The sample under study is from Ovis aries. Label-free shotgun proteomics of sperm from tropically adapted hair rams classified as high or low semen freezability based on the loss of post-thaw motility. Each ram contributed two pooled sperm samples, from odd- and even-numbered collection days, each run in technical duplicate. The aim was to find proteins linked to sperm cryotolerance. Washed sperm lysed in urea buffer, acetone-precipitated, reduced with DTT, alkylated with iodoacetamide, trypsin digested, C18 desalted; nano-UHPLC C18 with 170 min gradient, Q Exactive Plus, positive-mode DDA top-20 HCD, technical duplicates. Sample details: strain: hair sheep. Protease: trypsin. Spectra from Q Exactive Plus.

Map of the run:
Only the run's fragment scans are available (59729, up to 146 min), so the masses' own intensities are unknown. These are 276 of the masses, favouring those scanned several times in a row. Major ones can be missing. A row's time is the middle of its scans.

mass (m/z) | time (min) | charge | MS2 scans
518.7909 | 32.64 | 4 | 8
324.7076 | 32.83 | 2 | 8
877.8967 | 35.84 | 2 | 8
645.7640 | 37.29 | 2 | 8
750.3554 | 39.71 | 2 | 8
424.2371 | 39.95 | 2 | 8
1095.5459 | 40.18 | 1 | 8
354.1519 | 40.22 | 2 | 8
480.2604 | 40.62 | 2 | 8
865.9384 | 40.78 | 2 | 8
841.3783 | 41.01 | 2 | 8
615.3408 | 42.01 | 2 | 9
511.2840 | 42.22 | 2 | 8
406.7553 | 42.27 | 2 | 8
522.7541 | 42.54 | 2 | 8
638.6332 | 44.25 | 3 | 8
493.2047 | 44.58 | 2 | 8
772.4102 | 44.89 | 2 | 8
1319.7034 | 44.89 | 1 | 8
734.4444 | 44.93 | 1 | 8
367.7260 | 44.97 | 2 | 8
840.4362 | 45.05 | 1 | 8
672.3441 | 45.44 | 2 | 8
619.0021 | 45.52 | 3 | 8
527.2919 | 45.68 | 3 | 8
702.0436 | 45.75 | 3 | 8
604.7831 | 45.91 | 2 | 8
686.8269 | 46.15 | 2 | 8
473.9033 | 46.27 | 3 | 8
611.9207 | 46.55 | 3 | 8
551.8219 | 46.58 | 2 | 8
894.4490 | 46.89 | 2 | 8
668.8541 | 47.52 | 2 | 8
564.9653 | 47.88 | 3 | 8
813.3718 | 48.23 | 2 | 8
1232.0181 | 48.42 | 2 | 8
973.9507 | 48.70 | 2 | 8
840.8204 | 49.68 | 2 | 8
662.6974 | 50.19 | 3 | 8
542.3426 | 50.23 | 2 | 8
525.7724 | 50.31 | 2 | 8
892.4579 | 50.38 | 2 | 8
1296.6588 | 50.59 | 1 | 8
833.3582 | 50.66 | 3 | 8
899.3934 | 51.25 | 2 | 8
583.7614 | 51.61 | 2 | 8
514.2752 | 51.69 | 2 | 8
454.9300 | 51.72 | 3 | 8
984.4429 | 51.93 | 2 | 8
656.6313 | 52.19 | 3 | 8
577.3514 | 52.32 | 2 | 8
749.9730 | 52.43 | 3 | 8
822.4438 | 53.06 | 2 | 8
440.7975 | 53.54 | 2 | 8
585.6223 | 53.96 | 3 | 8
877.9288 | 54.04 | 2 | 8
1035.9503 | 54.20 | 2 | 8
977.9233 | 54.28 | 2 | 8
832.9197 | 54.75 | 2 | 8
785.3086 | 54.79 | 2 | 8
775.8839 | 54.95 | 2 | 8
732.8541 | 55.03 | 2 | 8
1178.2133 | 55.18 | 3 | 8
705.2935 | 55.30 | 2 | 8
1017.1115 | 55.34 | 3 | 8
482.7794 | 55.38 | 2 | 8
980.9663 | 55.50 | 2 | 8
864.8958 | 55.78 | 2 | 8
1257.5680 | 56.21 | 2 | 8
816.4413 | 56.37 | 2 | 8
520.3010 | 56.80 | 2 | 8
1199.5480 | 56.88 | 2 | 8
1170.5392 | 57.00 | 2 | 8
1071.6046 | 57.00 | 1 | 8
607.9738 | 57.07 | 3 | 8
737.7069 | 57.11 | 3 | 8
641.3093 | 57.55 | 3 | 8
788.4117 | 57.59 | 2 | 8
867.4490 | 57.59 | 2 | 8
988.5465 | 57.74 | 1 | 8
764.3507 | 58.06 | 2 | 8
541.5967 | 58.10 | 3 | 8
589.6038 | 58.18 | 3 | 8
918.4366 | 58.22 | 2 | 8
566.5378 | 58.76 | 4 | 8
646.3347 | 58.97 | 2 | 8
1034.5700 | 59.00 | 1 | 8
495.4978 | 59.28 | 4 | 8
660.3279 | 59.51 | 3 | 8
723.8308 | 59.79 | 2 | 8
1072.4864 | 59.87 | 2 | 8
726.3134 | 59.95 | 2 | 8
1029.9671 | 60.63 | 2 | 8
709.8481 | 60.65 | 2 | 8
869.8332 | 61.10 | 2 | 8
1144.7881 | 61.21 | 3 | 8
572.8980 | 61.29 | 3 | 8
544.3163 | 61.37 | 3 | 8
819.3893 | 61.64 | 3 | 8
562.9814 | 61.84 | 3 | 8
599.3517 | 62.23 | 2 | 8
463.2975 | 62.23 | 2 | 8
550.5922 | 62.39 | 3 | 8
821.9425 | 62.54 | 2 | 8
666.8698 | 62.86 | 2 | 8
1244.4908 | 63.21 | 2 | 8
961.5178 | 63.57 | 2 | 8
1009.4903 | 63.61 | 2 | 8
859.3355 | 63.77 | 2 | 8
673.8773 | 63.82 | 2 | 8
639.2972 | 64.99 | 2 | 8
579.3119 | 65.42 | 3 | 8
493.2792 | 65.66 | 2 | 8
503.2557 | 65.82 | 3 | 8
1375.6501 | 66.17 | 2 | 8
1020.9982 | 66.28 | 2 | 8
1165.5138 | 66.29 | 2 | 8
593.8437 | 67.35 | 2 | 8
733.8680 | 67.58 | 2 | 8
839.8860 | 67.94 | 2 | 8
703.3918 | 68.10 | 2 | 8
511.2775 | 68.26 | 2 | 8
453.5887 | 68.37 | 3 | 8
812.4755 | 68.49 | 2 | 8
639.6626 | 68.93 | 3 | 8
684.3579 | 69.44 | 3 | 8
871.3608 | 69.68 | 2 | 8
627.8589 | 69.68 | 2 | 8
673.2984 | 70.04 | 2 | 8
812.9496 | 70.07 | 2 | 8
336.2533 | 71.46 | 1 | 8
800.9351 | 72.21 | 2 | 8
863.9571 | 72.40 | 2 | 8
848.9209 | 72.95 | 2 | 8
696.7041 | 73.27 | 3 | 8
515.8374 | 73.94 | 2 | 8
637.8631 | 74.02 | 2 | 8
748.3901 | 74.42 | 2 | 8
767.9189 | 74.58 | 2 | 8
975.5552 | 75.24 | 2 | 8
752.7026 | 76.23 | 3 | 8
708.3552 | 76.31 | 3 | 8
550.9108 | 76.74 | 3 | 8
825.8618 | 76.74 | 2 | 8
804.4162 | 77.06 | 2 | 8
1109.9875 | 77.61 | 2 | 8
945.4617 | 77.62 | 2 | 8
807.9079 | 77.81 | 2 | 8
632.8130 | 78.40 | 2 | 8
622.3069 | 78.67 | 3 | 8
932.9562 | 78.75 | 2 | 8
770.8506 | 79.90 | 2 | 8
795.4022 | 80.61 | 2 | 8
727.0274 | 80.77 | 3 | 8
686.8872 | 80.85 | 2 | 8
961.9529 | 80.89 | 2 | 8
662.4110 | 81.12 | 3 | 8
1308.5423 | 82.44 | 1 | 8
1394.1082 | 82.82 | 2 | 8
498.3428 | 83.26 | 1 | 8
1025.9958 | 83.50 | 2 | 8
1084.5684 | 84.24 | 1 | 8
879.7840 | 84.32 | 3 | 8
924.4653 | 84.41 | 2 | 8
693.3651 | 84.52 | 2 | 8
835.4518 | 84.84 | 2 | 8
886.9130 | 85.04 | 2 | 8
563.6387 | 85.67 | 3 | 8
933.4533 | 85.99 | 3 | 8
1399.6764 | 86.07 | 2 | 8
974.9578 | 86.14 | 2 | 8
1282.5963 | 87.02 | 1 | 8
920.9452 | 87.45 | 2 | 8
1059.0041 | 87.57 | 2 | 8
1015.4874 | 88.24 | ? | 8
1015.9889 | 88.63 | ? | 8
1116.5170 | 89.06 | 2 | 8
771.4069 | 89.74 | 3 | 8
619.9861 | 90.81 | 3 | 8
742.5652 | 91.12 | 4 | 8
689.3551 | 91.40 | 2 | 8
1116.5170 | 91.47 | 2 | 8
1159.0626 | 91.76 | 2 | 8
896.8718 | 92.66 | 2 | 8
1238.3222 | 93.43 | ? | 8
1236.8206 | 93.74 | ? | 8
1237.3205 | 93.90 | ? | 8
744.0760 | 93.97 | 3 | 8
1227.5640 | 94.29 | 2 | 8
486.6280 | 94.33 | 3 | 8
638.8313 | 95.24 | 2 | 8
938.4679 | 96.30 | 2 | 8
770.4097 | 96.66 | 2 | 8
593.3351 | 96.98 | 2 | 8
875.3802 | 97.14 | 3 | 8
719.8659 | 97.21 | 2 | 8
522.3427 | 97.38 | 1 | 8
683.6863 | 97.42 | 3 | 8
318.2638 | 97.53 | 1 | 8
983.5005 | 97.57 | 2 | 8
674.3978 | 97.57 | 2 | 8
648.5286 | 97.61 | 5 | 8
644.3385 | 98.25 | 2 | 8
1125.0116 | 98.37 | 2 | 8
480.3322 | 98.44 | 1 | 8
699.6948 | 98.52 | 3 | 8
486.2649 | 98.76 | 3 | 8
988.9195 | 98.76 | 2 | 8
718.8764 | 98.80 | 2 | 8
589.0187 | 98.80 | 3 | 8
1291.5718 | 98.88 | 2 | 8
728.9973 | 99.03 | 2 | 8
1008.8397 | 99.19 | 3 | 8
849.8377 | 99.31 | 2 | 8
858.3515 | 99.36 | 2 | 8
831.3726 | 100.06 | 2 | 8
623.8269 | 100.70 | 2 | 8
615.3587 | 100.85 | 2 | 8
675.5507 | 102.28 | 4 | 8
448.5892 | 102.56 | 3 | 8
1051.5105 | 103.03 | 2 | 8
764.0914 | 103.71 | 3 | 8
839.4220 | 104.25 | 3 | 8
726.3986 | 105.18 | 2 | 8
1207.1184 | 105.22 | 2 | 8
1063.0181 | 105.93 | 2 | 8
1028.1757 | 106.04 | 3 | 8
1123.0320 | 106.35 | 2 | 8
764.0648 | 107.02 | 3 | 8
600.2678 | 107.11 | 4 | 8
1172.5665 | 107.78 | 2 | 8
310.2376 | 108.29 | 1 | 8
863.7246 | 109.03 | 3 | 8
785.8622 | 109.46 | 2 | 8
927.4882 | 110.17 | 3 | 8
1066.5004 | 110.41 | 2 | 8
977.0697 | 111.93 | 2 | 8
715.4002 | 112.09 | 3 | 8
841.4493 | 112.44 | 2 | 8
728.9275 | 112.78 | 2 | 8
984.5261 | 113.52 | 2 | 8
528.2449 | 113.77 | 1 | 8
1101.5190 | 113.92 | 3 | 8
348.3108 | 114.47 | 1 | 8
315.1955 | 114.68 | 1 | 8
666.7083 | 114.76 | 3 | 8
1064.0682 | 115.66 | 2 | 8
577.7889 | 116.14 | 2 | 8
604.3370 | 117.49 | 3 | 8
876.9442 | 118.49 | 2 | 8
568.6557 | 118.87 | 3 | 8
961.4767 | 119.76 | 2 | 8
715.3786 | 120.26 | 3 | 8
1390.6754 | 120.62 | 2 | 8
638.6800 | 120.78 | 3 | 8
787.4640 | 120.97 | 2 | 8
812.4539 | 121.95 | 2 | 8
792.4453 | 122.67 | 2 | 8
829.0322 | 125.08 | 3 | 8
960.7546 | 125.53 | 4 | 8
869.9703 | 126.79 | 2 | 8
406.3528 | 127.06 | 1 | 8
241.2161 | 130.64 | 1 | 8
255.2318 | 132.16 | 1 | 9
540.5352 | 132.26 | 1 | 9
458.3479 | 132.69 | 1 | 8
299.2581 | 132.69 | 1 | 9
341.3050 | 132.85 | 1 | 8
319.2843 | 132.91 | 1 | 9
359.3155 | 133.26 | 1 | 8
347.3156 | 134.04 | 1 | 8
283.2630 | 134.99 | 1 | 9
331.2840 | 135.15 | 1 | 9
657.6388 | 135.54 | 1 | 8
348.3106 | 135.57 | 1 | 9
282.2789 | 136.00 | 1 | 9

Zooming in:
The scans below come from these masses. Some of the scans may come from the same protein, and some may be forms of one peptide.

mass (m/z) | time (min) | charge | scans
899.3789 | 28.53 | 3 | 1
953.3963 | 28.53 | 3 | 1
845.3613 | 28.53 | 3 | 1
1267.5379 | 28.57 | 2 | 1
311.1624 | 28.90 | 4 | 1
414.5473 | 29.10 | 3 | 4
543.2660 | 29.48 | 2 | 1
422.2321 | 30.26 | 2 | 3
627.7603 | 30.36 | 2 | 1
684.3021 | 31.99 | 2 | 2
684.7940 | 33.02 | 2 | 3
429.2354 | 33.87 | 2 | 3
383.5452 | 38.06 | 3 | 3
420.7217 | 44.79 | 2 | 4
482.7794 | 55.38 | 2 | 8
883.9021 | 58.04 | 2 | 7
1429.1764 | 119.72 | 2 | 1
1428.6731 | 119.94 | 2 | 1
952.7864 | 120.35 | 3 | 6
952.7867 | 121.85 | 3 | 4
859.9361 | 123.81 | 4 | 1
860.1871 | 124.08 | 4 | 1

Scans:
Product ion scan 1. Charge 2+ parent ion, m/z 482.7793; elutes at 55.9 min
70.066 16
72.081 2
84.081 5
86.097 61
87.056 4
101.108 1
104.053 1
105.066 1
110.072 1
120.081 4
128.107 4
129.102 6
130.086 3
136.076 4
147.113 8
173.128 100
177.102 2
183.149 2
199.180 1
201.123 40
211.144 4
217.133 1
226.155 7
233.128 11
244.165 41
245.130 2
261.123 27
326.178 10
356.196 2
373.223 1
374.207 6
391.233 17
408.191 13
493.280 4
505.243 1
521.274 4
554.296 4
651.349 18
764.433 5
Annotation: 70.07 is imm(P), 84.08 is imm(K-NH3), 86.10 is imm(L/I), 101.11 is imm(K), 120.08 is imm(F), 129.10 is y1-H2O, 130.09 is y1-NH3, 136.08 is imm(Y), 147.11 is y1, 173.13 is a2, 183.15 is int LP-CO, 201.12 is b2, 211.14 is int LP, 217.13 is int FP-CO, 226.16 is y2-H2O, 233.13 is int PY-CO, 244.17 is y2, 245.13 is int FP, 261.12 is int PY, 326.18 is y5++, 373.22 is y3-H2O, 374.21 is y3-NH3, 391.23 is y3, 408.19 is int PYF, 505.24 is int PYFP, 521.27 is int LPYF, 554.30 is y4, 651.35 is y5, 764.43 is y6
Matches:
  SILPYFPK (confident, 99%)
Protein: Angiotensin-converting enzyme (JEQ12_002624, A0A835ZYJ7)

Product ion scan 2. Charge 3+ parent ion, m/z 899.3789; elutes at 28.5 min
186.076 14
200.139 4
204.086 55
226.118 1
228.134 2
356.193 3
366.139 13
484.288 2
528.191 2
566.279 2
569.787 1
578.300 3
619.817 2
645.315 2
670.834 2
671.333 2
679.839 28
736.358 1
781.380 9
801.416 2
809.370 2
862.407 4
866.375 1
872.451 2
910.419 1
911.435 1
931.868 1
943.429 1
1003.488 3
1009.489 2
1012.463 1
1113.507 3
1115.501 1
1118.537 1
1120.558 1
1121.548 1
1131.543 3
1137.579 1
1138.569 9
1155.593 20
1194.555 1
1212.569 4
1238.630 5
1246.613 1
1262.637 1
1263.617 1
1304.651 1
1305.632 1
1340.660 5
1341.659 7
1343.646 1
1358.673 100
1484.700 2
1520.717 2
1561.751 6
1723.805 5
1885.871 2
Annotation: 186.08 is HexNAc-H2O, 200.14 is a2, 204.09 is HexNAc, 228.13 is b2, 356.19 is b3, 366.14 is HexHexNAc, 484.29 is y4, 528.19 is Hex2HexNAc, 578.30 is Y0++, 679.84 is Y1++, 781.38 is Y2++, 809.37 is b7, 862.41 is Y3++, 910.42 is b8, 911.44 is y8-NH3, 943.43 is Y4++, 1009.49 is b9, 1155.59 is Y0, 1358.67 is Y1, 1561.75 is Y2, 1723.81 is Y3, 1885.87 is Y4
Matches:
  NLQMAN(+1540.53)HTVK (fairly confident, 90%)
Protein: Angiotensin-converting enzyme (JEQ12_002624, A0A835ZYJ7)

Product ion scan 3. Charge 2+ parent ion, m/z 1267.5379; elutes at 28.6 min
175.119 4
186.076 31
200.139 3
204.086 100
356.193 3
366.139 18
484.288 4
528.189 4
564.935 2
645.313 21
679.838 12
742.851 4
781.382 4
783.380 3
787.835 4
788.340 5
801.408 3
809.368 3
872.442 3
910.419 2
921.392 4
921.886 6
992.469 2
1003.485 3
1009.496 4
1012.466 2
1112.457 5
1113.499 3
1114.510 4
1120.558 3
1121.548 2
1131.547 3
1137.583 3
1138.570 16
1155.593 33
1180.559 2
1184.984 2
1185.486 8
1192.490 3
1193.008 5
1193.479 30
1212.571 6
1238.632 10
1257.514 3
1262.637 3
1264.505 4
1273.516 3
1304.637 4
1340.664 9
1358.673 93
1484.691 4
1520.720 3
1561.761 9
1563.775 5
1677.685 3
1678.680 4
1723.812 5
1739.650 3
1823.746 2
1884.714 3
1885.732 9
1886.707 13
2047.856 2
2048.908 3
Annotation: 186.08 is HexNAc-H2O, 200.14 is a2, 204.09 is HexNAc, 356.19 is b3, 366.14 is HexHexNAc, 484.29 is y4, 528.19 is Hex2HexNAc, 679.84 is Y1++, 781.38 is Y2++, 783.38 is y7-NH3, 809.37 is b7, 910.42 is b8, 992.47 is b9-NH3, 1009.50 is b9, 1155.59 is Y0, 1358.67 is Y1, 1561.76 is Y2, 1723.81 is Y3
Matches:
  NLQMAN(+1378.48)HTVK (fairly confident, 90%)
Protein: Angiotensin-converting enzyme (JEQ12_002624, A0A835ZYJ7)

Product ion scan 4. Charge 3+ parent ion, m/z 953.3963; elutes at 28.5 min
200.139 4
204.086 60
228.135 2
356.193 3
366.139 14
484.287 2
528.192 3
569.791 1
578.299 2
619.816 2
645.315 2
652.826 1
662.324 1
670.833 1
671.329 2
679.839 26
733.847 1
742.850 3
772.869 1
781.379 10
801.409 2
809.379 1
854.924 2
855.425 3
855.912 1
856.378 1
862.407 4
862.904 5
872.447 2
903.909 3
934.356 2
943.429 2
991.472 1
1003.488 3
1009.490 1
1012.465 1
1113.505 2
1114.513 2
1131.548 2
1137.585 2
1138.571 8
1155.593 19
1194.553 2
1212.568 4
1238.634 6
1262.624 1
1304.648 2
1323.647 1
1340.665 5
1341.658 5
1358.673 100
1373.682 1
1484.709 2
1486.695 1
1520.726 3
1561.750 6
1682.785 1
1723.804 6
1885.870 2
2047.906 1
Annotation: 200.14 is a2, 204.09 is HexNAc, 228.14 is b2, 356.19 is b3, 366.14 is HexHexNAc, 484.29 is y4, 528.19 is Hex2HexNAc, 578.30 is Y0++, 679.84 is Y1++, 781.38 is Y2++, 809.38 is b7, 862.41 is Y3++, 862.90 is Y3++ M+1, 943.43 is Y4++, 991.47 is b9-H2O, 1009.49 is b9, 1155.59 is Y0, 1358.67 is Y1, 1561.75 is Y2, 1723.80 is Y3, 1885.87 is Y4, 2047.91 is Y5
Matches:
  NLQMAN(+1702.58)HTVK (fairly confident, 90%)
Protein: Angiotensin-converting enzyme (JEQ12_002624, A0A835ZYJ7)

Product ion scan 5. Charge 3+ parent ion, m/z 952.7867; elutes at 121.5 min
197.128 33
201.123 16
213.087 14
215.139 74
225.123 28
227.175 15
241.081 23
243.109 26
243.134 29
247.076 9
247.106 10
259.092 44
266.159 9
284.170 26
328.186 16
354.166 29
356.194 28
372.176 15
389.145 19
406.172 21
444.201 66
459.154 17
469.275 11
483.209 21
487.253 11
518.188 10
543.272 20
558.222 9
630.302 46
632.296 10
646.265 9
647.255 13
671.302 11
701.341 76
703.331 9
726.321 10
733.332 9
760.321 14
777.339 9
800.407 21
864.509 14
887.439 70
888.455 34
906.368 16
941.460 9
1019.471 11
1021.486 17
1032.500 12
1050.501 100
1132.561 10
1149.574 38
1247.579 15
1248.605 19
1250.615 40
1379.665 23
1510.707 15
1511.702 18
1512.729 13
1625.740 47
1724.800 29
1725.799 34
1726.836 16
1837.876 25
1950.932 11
Annotation: 201.12 is int TV, 215.14 is a2, 225.12 is b2-H2O, 227.18 is int IL, 241.08 is int EE-H2O, 243.11 is int NQ, 243.13 is b2, 247.08 is int DM, 259.09 is int EE, 266.16 is y2-H2O, 284.17 is y2, 328.19 is int LVD, 354.17 is b3-H2O, 356.19 is int NQI, 372.18 is b3, 406.17 is int YNQ, 444.20 is y3, 469.28 is int NQIL, 483.21 is b4-H2O, 543.27 is y4, 630.30 is y5, 646.27 is b5-H2O, 701.34 is y6, 760.32 is b6-H2O, 800.41 is y7, 887.44 is y8, 906.37 is b7, 1019.47 is b8, 1032.50 is y9-H2O, 1050.50 is y9, 1132.56 is b9, 1149.57 is y10, 1250.62 is y11, 1379.67 is y12, 1510.71 is y13, 1511.70 is y13 M+1, 1625.74 is y14, 1724.80 is y15, 1725.80 is y15 M+1, 1837.88 is y16, 1950.93 is y17
Matches:
  ELEEYNQILVDMETVYSVASVC(+57.02)HK (confident, 99%)
Protein: Angiotensin-converting enzyme (JEQ12_002624, A0A835ZYJ7)

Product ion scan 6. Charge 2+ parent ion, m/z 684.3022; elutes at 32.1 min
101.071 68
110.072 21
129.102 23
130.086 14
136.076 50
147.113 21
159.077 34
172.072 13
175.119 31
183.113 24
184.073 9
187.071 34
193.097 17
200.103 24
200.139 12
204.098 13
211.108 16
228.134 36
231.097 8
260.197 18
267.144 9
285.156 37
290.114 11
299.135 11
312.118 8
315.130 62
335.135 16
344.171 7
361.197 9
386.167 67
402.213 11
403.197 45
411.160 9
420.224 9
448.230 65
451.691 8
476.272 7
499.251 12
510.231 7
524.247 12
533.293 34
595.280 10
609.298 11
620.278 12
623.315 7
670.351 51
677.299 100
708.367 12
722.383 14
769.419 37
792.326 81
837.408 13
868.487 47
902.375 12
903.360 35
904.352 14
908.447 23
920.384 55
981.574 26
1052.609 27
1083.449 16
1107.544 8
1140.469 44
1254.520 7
Annotation: 101.07 is imm(Q), 136.08 is imm(Y), 172.07 is int NG, 175.12 is y1, 200.14 is a2, 211.11 is b2-NH3, 228.13 is b2, 267.14 is b3-H2O, 285.16 is b3, 335.14 is int NGY, 344.17 is y2-NH3, 361.20 is y2, 448.23 is y3, 451.69 is y8-H2O++, 620.28 is y5, 677.30 is y6, 792.33 is y7, 1083.45 is y9, 1140.47 is y10, 1254.52 is y11
Matches:
  LNGYQDGGDSWR (confident, 99%)
Protein: Angiotensin-converting enzyme (JEQ12_002624, A0A835ZYJ7)
Likely interfering peptide: DAQAIVVHGSELK [z=2] - 147.11 is y1, 187.07 is b2, 260.20 is y2, 315.13 is b3, 386.17 is b4, 476.27 is y4, 499.25 is b5, 533.29 is y5, 670.35 is y6, 769.42 is y7, 868.49 is y8, 981.57 is y9, 1052.61 is y10, 1107.54 is b11

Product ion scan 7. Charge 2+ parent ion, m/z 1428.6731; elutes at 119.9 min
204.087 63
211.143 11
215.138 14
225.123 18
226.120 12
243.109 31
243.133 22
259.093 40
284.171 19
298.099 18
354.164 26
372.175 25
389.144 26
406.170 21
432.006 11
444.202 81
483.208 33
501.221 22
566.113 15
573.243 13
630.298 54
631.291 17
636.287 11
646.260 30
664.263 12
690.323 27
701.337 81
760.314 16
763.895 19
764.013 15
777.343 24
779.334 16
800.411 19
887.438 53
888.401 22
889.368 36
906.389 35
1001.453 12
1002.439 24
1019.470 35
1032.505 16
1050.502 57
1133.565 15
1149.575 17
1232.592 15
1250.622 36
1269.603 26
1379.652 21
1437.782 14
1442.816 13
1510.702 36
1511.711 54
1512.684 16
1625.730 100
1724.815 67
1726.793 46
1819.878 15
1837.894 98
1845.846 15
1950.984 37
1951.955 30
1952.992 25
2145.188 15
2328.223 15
Same neutral mass as scan 5, at another charge, but 2 min earlier. Shared peaks include scan 5's y9, y10, y11, y12, y13, y14, y15 and y16.
Annotation: 215.14 is a2, 225.12 is b2-H2O, 243.11 is int NQ, 243.13 is b2, 259.09 is int EE, 284.17 is y2, 298.10 is int C(+57.02)H, 354.16 is b3-H2O, 372.18 is b3, 406.17 is int YNQ, 444.20 is y3, 483.21 is b4-H2O, 501.22 is b4, 630.30 is y5, 646.26 is b5-H2O, 690.32 is y12++, 701.34 is y6, 760.31 is b6-H2O, 800.41 is y7, 887.44 is y8, 889.37 is b7-NH3, 906.39 is b7, 1001.45 is b8-H2O, 1002.44 is b8-NH3, 1019.47 is b8, 1032.51 is y9-H2O, 1050.50 is y9, 1149.58 is y10, 1232.59 is y11-H2O, 1250.62 is y11, 1379.65 is y12, 1510.70 is y13, 1511.71 is y13 M+1, 1625.73 is y14, 1724.82 is y15, 1819.88 is y16-H2O, 1837.89 is y16, 1950.98 is y17
Matches:
  ELEEYNQILVDMETVYSVASVC(+57.02)HK (confident, 99%)
Protein: Angiotensin-converting enzyme (JEQ12_002624, A0A835ZYJ7)

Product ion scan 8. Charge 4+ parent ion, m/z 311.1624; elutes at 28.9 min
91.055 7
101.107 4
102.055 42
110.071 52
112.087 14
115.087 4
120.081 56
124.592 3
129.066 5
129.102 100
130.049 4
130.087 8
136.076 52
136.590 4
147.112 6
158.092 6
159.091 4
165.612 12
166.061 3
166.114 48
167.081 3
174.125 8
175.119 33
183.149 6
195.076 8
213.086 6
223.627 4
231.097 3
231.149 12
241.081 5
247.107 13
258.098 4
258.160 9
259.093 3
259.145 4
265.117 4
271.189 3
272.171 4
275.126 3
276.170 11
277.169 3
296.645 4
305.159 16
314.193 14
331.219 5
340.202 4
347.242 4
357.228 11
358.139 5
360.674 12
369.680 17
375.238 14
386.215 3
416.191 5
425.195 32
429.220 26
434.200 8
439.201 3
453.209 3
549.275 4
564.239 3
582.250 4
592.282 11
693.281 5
Annotation: 101.11 is a1, 102.06 is imm(E), 112.09 is imm(R-NH3), 120.08 is imm(F), 136.08 is imm(Y), 158.09 is y1-NH3, 166.11 is y2++, 175.12 is y1, 223.63 is y3++, 231.10 is int EE-CO, 241.08 is int EE-H2O, 258.16 is b2-H2O, 259.09 is int EE, 259.15 is b2-NH3, 276.17 is b2, 296.65 is y4-NH3++, 305.16 is y4++, 314.19 is y2-NH3, 331.22 is y2, 347.24 is a3, 357.23 is b3-H2O, 360.67 is y5-H2O++, 369.68 is y5++, 375.24 is b3, 425.20 is y6-H2O++, 429.22 is y3-NH3, 434.20 is y6++, 564.24 is int EYDR, 592.28 is y4-NH3
Matches:
  KFVEEYDRR (confident, 99%)
Protein: Angiotensin-converting enzyme (JEQ12_002624, A0A835ZYJ7)

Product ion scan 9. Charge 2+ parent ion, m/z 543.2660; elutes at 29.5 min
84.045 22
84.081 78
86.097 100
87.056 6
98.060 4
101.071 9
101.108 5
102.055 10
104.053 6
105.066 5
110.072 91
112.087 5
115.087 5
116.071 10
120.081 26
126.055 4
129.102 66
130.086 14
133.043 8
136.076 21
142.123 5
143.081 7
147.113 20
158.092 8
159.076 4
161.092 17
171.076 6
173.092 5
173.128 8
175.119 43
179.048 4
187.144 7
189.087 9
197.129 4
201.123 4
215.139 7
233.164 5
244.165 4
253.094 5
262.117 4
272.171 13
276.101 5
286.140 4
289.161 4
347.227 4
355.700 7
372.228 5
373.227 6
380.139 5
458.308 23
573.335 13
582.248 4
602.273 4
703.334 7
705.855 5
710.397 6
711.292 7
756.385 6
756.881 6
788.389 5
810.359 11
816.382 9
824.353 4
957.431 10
Annotation: 84.05 is imm(E-H2O), 84.08 is imm(K-NH3), 101.11 is a1, 102.06 is imm(E), 112.09 is imm(R-NH3), 120.08 is imm(F), 136.08 is imm(Y), 158.09 is y1-NH3, 175.12 is y1, 582.25 is y4, 711.29 is y5, 810.36 is y6, 957.43 is y7
Matches:
  KFVEEYDR (confident, 99%)
Protein: Angiotensin-converting enzyme (JEQ12_002624, A0A835ZYJ7)

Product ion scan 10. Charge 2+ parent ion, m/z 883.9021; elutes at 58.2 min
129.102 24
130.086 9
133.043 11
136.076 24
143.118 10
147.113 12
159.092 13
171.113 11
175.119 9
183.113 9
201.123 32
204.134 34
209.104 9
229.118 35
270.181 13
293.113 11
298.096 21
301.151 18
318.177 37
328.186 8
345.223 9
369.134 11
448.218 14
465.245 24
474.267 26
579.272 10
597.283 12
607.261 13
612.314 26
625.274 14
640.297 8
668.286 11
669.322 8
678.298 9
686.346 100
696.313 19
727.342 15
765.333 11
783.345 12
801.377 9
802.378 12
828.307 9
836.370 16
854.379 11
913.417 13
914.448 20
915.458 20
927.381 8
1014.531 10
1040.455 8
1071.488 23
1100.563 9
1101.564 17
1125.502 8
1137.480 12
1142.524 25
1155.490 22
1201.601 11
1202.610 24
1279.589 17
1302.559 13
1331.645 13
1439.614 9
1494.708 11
Annotation: 129.10 is y1-H2O, 130.09 is y1-NH3, 133.04 is imm(C(cam)), 147.11 is y1, 159.09 is imm(W), 201.12 is a2, 204.13 is y2, 209.10 is int HA, 229.12 is b2, 298.10 is int C(+57.02)H, 301.15 is y3-NH3, 318.18 is y3, 328.19 is b3, 369.13 is int C(+57.02)HA, 448.22 is y4-NH3, 465.25 is y4, 597.28 is a5, 607.26 is b5-H2O, 612.31 is y5, 625.27 is b5, 640.30 is y11++, 678.30 is b6-H2O, 696.31 is b6, 727.34 is y6, 765.33 is b7-H2O, 783.35 is b7, 836.37 is b8-H2O, 854.38 is b8, 913.42 is y7, 1040.46 is b9, 1071.49 is y9, 1125.50 is y10-NH3, 1137.48 is b10-H2O, 1142.52 is y10, 1155.49 is b10, 1279.59 is y11, 1302.56 is b11, 1439.61 is y12
Matches:
  EVVC(+57.02)HASAWDFFNGK (confident, 99%)
Protein: Angiotensin-converting enzyme (JEQ12_002624, A0A835ZYJ7)

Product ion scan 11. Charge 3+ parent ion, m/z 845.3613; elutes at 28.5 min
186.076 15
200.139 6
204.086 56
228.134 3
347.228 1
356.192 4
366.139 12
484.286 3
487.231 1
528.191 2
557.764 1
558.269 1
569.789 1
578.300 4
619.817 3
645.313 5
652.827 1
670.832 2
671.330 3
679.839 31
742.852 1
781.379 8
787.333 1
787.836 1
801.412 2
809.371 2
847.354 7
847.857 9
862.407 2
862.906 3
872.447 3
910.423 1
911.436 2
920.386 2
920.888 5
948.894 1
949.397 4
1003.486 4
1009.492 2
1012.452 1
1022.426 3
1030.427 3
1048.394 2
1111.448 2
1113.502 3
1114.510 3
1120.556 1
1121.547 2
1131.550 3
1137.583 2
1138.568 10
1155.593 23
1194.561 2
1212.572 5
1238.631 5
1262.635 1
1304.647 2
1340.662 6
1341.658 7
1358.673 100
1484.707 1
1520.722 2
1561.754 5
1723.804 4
Annotation: 186.08 is HexNAc-H2O, 200.14 is a2, 204.09 is HexNAc, 228.13 is b2, 347.23 is y3, 356.19 is b3, 366.14 is HexHexNAc, 484.29 is y4, 487.23 is b4, 528.19 is Hex2HexNAc, 558.27 is b5, 578.30 is Y0++, 679.84 is Y1++, 781.38 is Y2++, 809.37 is b7, 862.41 is Y3++, 862.91 is Y3++ M+1, 910.42 is b8, 911.44 is y8-NH3, 1009.49 is b9, 1155.59 is Y0, 1358.67 is Y1, 1561.75 is Y2, 1723.80 is Y3
Matches:
  NLQMAN(+1378.48)HTVK (fairly confident, 90%)
Protein: Angiotensin-converting enzyme (JEQ12_002624, A0A835ZYJ7)

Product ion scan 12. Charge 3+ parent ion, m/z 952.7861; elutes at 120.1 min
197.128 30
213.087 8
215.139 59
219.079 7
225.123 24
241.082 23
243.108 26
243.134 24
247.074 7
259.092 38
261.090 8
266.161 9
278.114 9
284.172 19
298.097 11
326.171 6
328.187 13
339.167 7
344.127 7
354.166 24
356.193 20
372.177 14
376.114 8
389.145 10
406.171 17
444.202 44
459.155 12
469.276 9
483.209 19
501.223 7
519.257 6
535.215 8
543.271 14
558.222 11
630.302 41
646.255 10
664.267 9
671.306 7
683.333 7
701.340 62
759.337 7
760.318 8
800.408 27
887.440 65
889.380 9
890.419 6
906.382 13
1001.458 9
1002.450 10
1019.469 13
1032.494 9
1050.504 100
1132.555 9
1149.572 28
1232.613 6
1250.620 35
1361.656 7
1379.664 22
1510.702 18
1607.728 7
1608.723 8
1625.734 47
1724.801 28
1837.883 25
The same precursor as scan 5. The peaks in common include that scan's y9, y10, y11, y12, y13, y14, y15 and y16.
Annotation: 215.14 is a2, 219.08 is int DM-CO, 225.12 is b2-H2O, 241.08 is int EE-H2O, 243.11 is int NQ, 243.13 is b2, 247.07 is int DM, 259.09 is int EE, 261.09 is int ME, 266.16 is y2-H2O, 278.11 is int YN, 284.17 is y2, 298.10 is int C(+57.02)H, 328.19 is int LVD, 354.17 is b3-H2O, 356.19 is int NQI, 372.18 is b3, 406.17 is int YNQ, 444.20 is y3, 469.28 is int NQIL, 483.21 is b4-H2O, 501.22 is b4, 519.26 is int YNQI, 535.22 is int EYNQ, 543.27 is y4, 630.30 is y5, 683.33 is y6-H2O, 701.34 is y6, 760.32 is b6-H2O, 800.41 is y7, 887.44 is y8, 906.38 is b7, 1001.46 is b8-H2O, 1002.45 is b8-NH3, 1019.47 is b8, 1032.49 is y9-H2O, 1050.50 is y9, 1132.56 is b9, 1149.57 is y10, 1232.61 is y11-H2O, 1250.62 is y11, 1361.66 is y12-H2O, 1379.66 is y12, 1510.70 is y13, 1607.73 is y14-H2O, 1608.72 is y14-H2O M+1, 1625.73 is y14, 1724.80 is y15, 1837.88 is y16
Matches:
  ELEEYNQILVDMETVYSVASVC(+57.02)HK (confident, 99%)
Protein: Angiotensin-converting enzyme (JEQ12_002624, A0A835ZYJ7)

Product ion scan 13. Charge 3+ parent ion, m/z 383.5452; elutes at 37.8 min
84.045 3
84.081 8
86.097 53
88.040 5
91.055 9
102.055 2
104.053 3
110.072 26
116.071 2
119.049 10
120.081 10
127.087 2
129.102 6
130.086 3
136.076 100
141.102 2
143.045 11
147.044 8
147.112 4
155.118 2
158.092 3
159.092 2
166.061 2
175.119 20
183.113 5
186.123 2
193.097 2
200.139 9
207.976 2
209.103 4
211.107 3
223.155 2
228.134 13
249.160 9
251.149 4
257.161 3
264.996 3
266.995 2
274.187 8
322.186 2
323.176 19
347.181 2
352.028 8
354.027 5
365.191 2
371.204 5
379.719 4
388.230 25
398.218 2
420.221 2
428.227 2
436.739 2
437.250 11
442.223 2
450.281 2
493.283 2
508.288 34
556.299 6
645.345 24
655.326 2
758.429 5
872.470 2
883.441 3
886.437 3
Annotation: 86.10 is imm(L/I), 110.07 is imm(H), 136.08 is imm(Y), 158.09 is y1-NH3, 175.12 is y1, 200.14 is int LN-CO, 209.10 is int HA, 223.16 is int LH-CO, 228.13 is int LN, 249.16 is a2, 251.15 is int LH, 257.16 is y2-NH3, 274.19 is y2, 322.19 is int LHA, 323.18 is y5++, 365.19 is int NLH, 371.20 is y6-NH3++, 379.72 is y6++, 420.22 is y3-NH3, 428.23 is y7-NH3++, 436.74 is y7++, 437.25 is y3, 493.28 is y8++, 508.29 is y4, 645.35 is y5, 758.43 is y6, 872.47 is y7
Matches:
  YLNLHAYVR (confident, 99%)
Protein: Angiotensin-converting enzyme (JEQ12_002624, A0A835ZYJ7)

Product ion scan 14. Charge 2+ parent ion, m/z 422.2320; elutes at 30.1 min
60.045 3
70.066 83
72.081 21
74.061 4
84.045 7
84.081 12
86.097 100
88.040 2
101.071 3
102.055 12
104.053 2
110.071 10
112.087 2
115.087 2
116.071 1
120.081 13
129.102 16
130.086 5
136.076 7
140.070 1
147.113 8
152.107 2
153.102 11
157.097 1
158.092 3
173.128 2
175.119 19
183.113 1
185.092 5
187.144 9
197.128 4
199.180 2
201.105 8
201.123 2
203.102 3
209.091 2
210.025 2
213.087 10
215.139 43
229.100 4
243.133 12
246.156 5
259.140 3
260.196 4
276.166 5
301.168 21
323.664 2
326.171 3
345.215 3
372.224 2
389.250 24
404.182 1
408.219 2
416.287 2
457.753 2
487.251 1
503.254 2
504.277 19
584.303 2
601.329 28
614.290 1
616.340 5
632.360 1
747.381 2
Annotation: 70.07 is imm(P), 74.06 is imm(T), 84.05 is imm(E-H2O), 86.10 is imm(L/I), 88.04 is imm(D), 102.06 is imm(E), 112.09 is imm(R-NH3), 158.09 is y1-NH3, 175.12 is y1, 185.09 is int PD-CO, 213.09 is int PD, 215.14 is a2, 243.13 is b2, 259.14 is y2-NH3, 276.17 is y2, 301.17 is y5++, 326.17 is int PDL, 372.22 is y3-NH3, 389.25 is y3, 487.25 is y4-NH3, 504.28 is y4, 584.30 is y5-NH3, 601.33 is y5
Matches:
  LEPDLTR (confident, 98%)
Protein: Angiotensin-converting enzyme (JEQ12_002624, A0A835ZYJ7)

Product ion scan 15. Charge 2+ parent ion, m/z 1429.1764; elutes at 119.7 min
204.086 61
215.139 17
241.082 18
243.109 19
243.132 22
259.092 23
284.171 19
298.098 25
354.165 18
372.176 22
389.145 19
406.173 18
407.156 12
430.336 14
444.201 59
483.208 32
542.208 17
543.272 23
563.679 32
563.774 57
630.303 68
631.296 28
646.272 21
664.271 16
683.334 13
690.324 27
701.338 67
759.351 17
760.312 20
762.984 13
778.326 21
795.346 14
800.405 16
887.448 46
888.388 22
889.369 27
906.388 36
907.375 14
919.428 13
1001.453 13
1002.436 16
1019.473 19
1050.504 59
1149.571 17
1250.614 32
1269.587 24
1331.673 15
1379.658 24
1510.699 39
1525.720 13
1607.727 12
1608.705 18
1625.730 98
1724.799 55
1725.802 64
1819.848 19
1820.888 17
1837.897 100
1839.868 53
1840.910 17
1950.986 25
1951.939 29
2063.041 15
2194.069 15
Annotation: 215.14 is a2, 241.08 is int EE-H2O, 243.11 is int NQ, 243.13 is b2, 259.09 is int EE, 284.17 is y2, 298.10 is int C(+57.02)H, 354.17 is b3-H2O, 372.18 is b3, 389.15 is int EYN-H2O, 406.17 is int YNQ, 407.16 is int EYN, 444.20 is y3, 483.21 is b4-H2O, 543.27 is y4, 630.30 is y5, 646.27 is b5-H2O, 664.27 is b5, 683.33 is y6-H2O, 690.32 is y12++, 701.34 is y6, 760.31 is b6-H2O, 778.33 is b6, 800.41 is y7, 887.45 is y8, 889.37 is b7-NH3, 906.39 is b7, 919.43 is y16++, 1001.45 is b8-H2O, 1002.44 is b8-NH3, 1019.47 is b8, 1050.50 is y9, 1149.57 is y10, 1250.61 is y11, 1379.66 is y12, 1510.70 is y13, 1607.73 is y14-H2O, 1608.71 is y14-NH3, 1625.73 is y14, 1724.80 is y15, 1725.80 is y15 M+1, 1819.85 is y16-H2O, 1837.90 is y16, 1950.99 is y17
Matches:
  ELEEYNQILVDMETVYSVASVC(+57.02)HK with an M+1 precursor (confident, 99%)
Protein: Angiotensin-converting enzyme (JEQ12_002624, A0A835ZYJ7)

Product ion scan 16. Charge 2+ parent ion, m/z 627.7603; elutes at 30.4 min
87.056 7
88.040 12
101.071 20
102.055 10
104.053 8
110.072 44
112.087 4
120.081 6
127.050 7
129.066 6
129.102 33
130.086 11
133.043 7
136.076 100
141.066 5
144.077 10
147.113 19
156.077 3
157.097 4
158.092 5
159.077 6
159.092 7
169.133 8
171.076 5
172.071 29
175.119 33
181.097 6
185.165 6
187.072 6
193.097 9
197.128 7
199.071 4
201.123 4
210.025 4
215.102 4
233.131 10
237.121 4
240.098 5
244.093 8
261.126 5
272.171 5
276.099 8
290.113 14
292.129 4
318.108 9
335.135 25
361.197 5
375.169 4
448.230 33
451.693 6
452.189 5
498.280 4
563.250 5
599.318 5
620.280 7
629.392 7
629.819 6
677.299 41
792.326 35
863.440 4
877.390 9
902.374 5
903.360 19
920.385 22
Compared with scan 6, this peptide measures about 113.08 Da lighter. The peaks in common include that scan's y1, y2, y3, y5, y6 and y7. Shifted by that mass: scan 6's b3 to 172.07 (b2 here).
Annotation: 87.06 is a1, 88.04 is imm(D), 101.07 is imm(Q), 112.09 is imm(R-NH3), 136.08 is imm(Y), 144.08 is a2, 158.09 is y1-NH3, 159.09 is imm(W), 172.07 is b2, 175.12 is y1, 244.09 is int QD, 292.13 is int YQ, 318.11 is b3-NH3, 335.14 is b3, 361.20 is y2, 448.23 is y3, 451.69 is y8-H2O++, 620.28 is y5, 677.30 is y6, 792.33 is y7, 902.37 is y8-H2O, 903.36 is y8-NH3, 920.39 is y8
Matches:
  NGYQDGGDSWR (confident, 99%)
Protein: Angiotensin-converting enzyme (JEQ12_002624, A0A835ZYJ7)

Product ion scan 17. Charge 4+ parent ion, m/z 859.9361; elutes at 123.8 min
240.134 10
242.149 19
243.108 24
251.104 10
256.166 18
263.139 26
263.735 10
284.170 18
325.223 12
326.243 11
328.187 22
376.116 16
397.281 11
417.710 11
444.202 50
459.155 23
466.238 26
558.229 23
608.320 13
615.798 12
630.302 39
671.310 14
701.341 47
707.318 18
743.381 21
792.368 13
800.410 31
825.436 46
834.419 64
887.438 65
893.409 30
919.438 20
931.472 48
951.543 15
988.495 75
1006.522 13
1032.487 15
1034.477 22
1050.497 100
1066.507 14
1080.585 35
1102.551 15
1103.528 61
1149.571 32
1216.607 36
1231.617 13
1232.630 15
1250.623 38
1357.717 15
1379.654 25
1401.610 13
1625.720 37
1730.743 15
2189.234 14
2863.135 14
Annotation: 242.15 is int QI, 243.11 is int NQ, 251.10 is int YS, 256.17 is b3, 263.14 is int VY, 284.17 is y2, 325.22 is int PVK, 326.24 is int ILV, 328.19 is int LVD, 376.12 is int DME, 444.20 is y3, 630.30 is y5, 701.34 is y6, 743.38 is b13++, 800.41 is y7, 887.44 is y8, 919.44 is y16++, 951.54 is b9, 1032.49 is y9-H2O, 1050.50 is y9, 1080.59 is b10, 1149.57 is y10, 1232.63 is y11-H2O, 1250.62 is y11, 1357.72 is b12, 1379.65 is y12, 1625.72 is y14
Matches:
  AALPVKELEEYNQILVDMETVYSVASVC(+57.02)HK with an M+1 precursor (confident, 99%)
Protein: Angiotensin-converting enzyme (JEQ12_002624, A0A835ZYJ7)

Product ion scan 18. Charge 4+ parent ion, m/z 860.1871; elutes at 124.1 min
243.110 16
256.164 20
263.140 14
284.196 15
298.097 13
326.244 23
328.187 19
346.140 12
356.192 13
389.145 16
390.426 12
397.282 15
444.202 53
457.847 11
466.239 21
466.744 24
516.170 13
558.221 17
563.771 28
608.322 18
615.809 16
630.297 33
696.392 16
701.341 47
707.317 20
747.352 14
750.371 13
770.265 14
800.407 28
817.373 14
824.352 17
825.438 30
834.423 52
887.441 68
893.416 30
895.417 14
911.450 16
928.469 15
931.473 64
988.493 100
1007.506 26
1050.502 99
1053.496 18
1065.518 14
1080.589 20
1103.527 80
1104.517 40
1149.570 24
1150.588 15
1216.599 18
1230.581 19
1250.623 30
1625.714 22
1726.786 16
Annotation: 256.16 is b3, 326.24 is int ILV, 328.19 is int LVD, 346.14 is int VDM, 356.19 is int NQI, 444.20 is y3, 630.30 is y5, 696.39 is int PVKELE, 701.34 is y6, 747.35 is y13-NH3++, 800.41 is y7, 887.44 is y8, 1050.50 is y9, 1080.59 is b10, 1149.57 is y10, 1250.62 is y11, 1625.71 is y14
Matches:
  AALPVKELEEYNQILVDMETVYSVASVC(+57.02)HK with an M+2 precursor (fairly confident, 90%)
Protein: Angiotensin-converting enzyme (JEQ12_002624, A0A835ZYJ7)

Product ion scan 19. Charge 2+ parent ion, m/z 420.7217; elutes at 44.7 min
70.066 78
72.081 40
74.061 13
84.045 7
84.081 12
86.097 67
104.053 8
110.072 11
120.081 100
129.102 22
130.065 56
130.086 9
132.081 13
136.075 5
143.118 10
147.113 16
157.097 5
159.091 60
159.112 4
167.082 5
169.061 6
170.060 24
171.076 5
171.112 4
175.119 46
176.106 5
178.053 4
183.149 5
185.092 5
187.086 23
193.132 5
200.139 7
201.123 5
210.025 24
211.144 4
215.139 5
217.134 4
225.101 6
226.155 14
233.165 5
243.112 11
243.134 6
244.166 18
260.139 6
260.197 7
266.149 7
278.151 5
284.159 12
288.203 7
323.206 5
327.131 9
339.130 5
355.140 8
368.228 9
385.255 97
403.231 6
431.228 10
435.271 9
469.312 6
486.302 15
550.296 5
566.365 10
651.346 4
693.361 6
Annotation: 70.07 is imm(P), 74.06 is imm(T), 84.05 is a1, 86.10 is imm(L/I), 159.09 is imm(W), 169.06 is b2, 175.12 is y1, 288.20 is y2, 355.14 is b3, 368.23 is y3-NH3, 385.26 is y3, 486.30 is y4
Matches:
  (-17.03)-QGWTPLR (confident, 99%)
Protein: Angiotensin-converting enzyme (JEQ12_002624, A0A835ZYJ7)

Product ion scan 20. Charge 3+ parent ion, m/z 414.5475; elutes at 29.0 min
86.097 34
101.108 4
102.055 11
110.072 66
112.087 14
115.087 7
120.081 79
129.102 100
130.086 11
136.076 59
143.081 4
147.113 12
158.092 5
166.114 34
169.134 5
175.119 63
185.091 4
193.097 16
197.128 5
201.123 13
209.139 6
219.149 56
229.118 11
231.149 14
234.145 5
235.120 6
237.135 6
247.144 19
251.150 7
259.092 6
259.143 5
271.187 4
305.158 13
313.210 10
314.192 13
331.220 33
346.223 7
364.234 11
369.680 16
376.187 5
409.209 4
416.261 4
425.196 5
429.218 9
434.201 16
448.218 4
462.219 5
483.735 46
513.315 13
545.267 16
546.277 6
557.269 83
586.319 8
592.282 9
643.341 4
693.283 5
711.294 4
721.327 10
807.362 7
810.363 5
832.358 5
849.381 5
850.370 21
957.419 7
Same neutral mass as scan 8, in a different charge state and at about the same time. The peaks in common include scan 8's y1, y2, y2++, y4++, y5++ and y6++.
Annotation: 101.11 is a1, 102.06 is imm(E), 112.09 is imm(R-NH3), 120.08 is imm(F), 136.08 is imm(Y), 158.09 is y1-NH3, 166.11 is y2++, 175.12 is y1, 201.12 is int VE-CO, 219.15 is int FV-CO, 229.12 is int VE, 247.14 is int FV, 259.09 is int EE, 259.14 is b2-NH3, 305.16 is y4++, 313.21 is y2-H2O, 314.19 is y2-NH3, 331.22 is y2, 369.68 is y5++, 376.19 is int FVE, 425.20 is y6-H2O++, 429.22 is y3-NH3, 434.20 is y6++, 483.74 is y7++, 557.27 is y8++, 592.28 is y4-NH3, 721.33 is y5-NH3, 849.38 is y6-H2O, 850.37 is y6-NH3
Matches:
  KFVEEYDRR (confident, 99%)
Protein: Angiotensin-converting enzyme (JEQ12_002624, A0A835ZYJ7)

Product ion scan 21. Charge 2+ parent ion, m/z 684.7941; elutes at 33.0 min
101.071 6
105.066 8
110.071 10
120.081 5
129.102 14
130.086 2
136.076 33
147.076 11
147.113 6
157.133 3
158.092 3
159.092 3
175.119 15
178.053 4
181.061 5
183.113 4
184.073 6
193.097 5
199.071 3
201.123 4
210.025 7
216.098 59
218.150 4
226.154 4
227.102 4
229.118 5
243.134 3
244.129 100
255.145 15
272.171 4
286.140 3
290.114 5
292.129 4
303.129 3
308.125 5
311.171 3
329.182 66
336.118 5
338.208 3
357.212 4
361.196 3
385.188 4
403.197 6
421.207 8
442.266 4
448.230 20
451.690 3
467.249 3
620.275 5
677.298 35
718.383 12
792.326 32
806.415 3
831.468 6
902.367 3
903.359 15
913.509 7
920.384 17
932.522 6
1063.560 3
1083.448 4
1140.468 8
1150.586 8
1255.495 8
Relative to scan 6, this peptide measures about 0.98 Da heavier. The peaks in common include that scan's y1, y2, y3, y5, y6, y7, y9 and y10. Moved by the same mass: scan 6's b2 to 229.12, b3 to 286.14, y11 to 1255.50.
Annotation: 101.07 is imm(Q), 136.08 is imm(Y), 158.09 is y1-NH3, 159.09 is imm(W), 175.12 is y1, 201.12 is a2, 229.12 is b2, 286.14 is b3, 336.12 is int N(+0.98)GY, 361.20 is y2, 448.23 is y3, 451.69 is y8-H2O++, 620.28 is y5, 677.30 is y6, 792.33 is y7, 902.37 is y8-H2O, 920.38 is y8, 1083.45 is y9, 1140.47 is y10, 1255.50 is y11
Matches:
  LN(+0.98)GYQDGGDSWR (confident, 99%)
Protein: Angiotensin-converting enzyme (JEQ12_002624, A0A835ZYJ7)

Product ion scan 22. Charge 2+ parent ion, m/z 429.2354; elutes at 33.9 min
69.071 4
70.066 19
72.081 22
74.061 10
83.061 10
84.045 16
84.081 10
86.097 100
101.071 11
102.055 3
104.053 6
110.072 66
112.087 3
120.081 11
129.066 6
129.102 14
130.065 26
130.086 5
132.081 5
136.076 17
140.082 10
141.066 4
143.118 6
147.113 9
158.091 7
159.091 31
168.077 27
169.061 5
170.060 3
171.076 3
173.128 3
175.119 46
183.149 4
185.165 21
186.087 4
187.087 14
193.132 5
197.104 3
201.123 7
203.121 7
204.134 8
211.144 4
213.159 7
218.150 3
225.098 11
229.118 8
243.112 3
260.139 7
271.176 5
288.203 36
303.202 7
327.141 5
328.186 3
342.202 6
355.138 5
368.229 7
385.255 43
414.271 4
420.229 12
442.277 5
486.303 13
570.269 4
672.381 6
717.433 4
Compared with scan 19, the neutral mass is about 17.03 Da heavier. The peaks in common include scan 19's y1, y2, y3 and y4. Shifted by that mass: scan 19's b2 to 186.09.
Annotation: 70.07 is imm(P), 74.06 is imm(T), 84.05 is imm(Q-NH3), 86.10 is imm(L/I), 101.07 is a1, 112.09 is imm(R-NH3), 158.09 is a2, 159.09 is imm(W), 168.08 is b2-H2O, 169.06 is b2-NH3, 175.12 is y1, 183.15 is int PL-CO, 186.09 is b2, 211.14 is int PL, 271.18 is y2-NH3, 288.20 is y2, 355.14 is b3-NH3, 368.23 is y3-NH3, 385.26 is y3, 420.23 is p-H2O++, 486.30 is y4, 570.27 is b5, 672.38 is y5
Matches:
  QGWTPLR (confident, 99%)
Protein: Angiotensin-converting enzyme (JEQ12_002624, A0A835ZYJ7)

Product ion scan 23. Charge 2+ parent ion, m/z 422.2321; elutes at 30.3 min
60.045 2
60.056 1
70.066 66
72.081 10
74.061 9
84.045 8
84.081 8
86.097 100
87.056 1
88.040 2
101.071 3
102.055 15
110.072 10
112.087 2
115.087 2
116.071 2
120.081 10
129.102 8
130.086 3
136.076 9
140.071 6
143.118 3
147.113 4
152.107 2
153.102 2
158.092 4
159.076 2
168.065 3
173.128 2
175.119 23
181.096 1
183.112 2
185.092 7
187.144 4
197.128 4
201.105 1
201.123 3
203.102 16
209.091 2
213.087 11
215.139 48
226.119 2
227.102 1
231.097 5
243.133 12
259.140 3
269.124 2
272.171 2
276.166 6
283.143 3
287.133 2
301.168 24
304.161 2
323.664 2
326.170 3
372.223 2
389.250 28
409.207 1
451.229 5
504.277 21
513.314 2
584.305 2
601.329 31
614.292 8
The same precursor as scan 14 and at about the same time. Recurring here: scan 14's b2, y1, y2, y3, y4, y5 and y5++.
Annotation: 70.07 is imm(P), 74.06 is imm(T), 84.05 is imm(E-H2O), 86.10 is imm(L/I), 88.04 is imm(D), 102.06 is imm(E), 112.09 is imm(R-NH3), 158.09 is y1-NH3, 175.12 is y1, 185.09 is int PD-CO, 209.09 is int EP-H2O, 213.09 is int PD, 215.14 is a2, 227.10 is int EP, 243.13 is b2, 259.14 is y2-NH3, 276.17 is y2, 301.17 is y5++, 326.17 is int PDL, 372.22 is y3-NH3, 389.25 is y3, 504.28 is y4, 584.31 is y5-NH3, 601.33 is y5
Matches:
  LEPDLTR (confident, 98%)
Protein: Angiotensin-converting enzyme (JEQ12_002624, A0A835ZYJ7)

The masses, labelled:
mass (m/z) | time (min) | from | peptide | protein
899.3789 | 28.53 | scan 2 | NLQMAN(+1540.53)HTVK | Angiotensin-converting enzyme (A0A835ZYJ7)
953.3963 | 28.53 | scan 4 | NLQMAN(+1702.58)HTVK | Angiotensin-converting enzyme (A0A835ZYJ7)
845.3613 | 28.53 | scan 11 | NLQMAN(+1378.48)HTVK | Angiotensin-converting enzyme (A0A835ZYJ7)
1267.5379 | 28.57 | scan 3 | NLQMAN(+1378.48)HTVK | Angiotensin-converting enzyme (A0A835ZYJ7)
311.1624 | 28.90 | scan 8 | KFVEEYDRR | Angiotensin-converting enzyme (A0A835ZYJ7)
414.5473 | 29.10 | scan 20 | KFVEEYDRR | Angiotensin-converting enzyme (A0A835ZYJ7)
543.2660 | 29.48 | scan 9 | KFVEEYDR | Angiotensin-converting enzyme (A0A835ZYJ7)
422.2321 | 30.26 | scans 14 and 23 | LEPDLTR | Angiotensin-converting enzyme (A0A835ZYJ7)
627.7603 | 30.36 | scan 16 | NGYQDGGDSWR | Angiotensin-converting enzyme (A0A835ZYJ7)
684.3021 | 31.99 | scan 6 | LNGYQDGGDSWR | Angiotensin-converting enzyme (A0A835ZYJ7)
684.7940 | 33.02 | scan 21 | LN(+0.98)GYQDGGDSWR | Angiotensin-converting enzyme (A0A835ZYJ7)
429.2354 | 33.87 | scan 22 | QGWTPLR | Angiotensin-converting enzyme (A0A835ZYJ7)
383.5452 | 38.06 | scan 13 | YLNLHAYVR | Angiotensin-converting enzyme (A0A835ZYJ7)
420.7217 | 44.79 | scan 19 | (-17.03)-QGWTPLR | Angiotensin-converting enzyme (A0A835ZYJ7)
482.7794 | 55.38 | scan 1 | SILPYFPK | Angiotensin-converting enzyme (A0A835ZYJ7)
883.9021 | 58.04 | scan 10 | EVVC(+57.02)HASAWDFFNGK | Angiotensin-converting enzyme (A0A835ZYJ7)
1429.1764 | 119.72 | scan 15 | ELEEYNQILVDMETVYSVASVC(+57.02)HK with an M+1 precursor | Angiotensin-converting enzyme (A0A835ZYJ7)
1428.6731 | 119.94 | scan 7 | ELEEYNQILVDMETVYSVASVC(+57.02)HK | Angiotensin-converting enzyme (A0A835ZYJ7)
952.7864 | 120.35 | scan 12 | ELEEYNQILVDMETVYSVASVC(+57.02)HK | Angiotensin-converting enzyme (A0A835ZYJ7)
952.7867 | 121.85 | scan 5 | ELEEYNQILVDMETVYSVASVC(+57.02)HK | Angiotensin-converting enzyme (A0A835ZYJ7)
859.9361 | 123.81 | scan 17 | AALPVKELEEYNQILVDMETVYSVASVC(+57.02)HK with an M+1 precursor | Angiotensin-converting enzyme (A0A835ZYJ7)
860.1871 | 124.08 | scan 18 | AALPVKELEEYNQILVDMETVYSVASVC(+57.02)HK with an M+2 precursor | Angiotensin-converting enzyme (A0A835ZYJ7)

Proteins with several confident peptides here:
- Scans 1, 2, 3, 4, 5, 6, 7, 8, 9, 10, 11, 12, 13, 14, 15, 16, 17, 18, 19, 20, 21, 22 and 23: 12 peptides of Angiotensin-converting enzyme (JEQ12_002624, A0A835ZYJ7). These scans cover residues 266-274, 666-674, 705-714, 745-774, 781-787, 812-819, 830-841, 928-934 and 969-983 of its 1321 residues.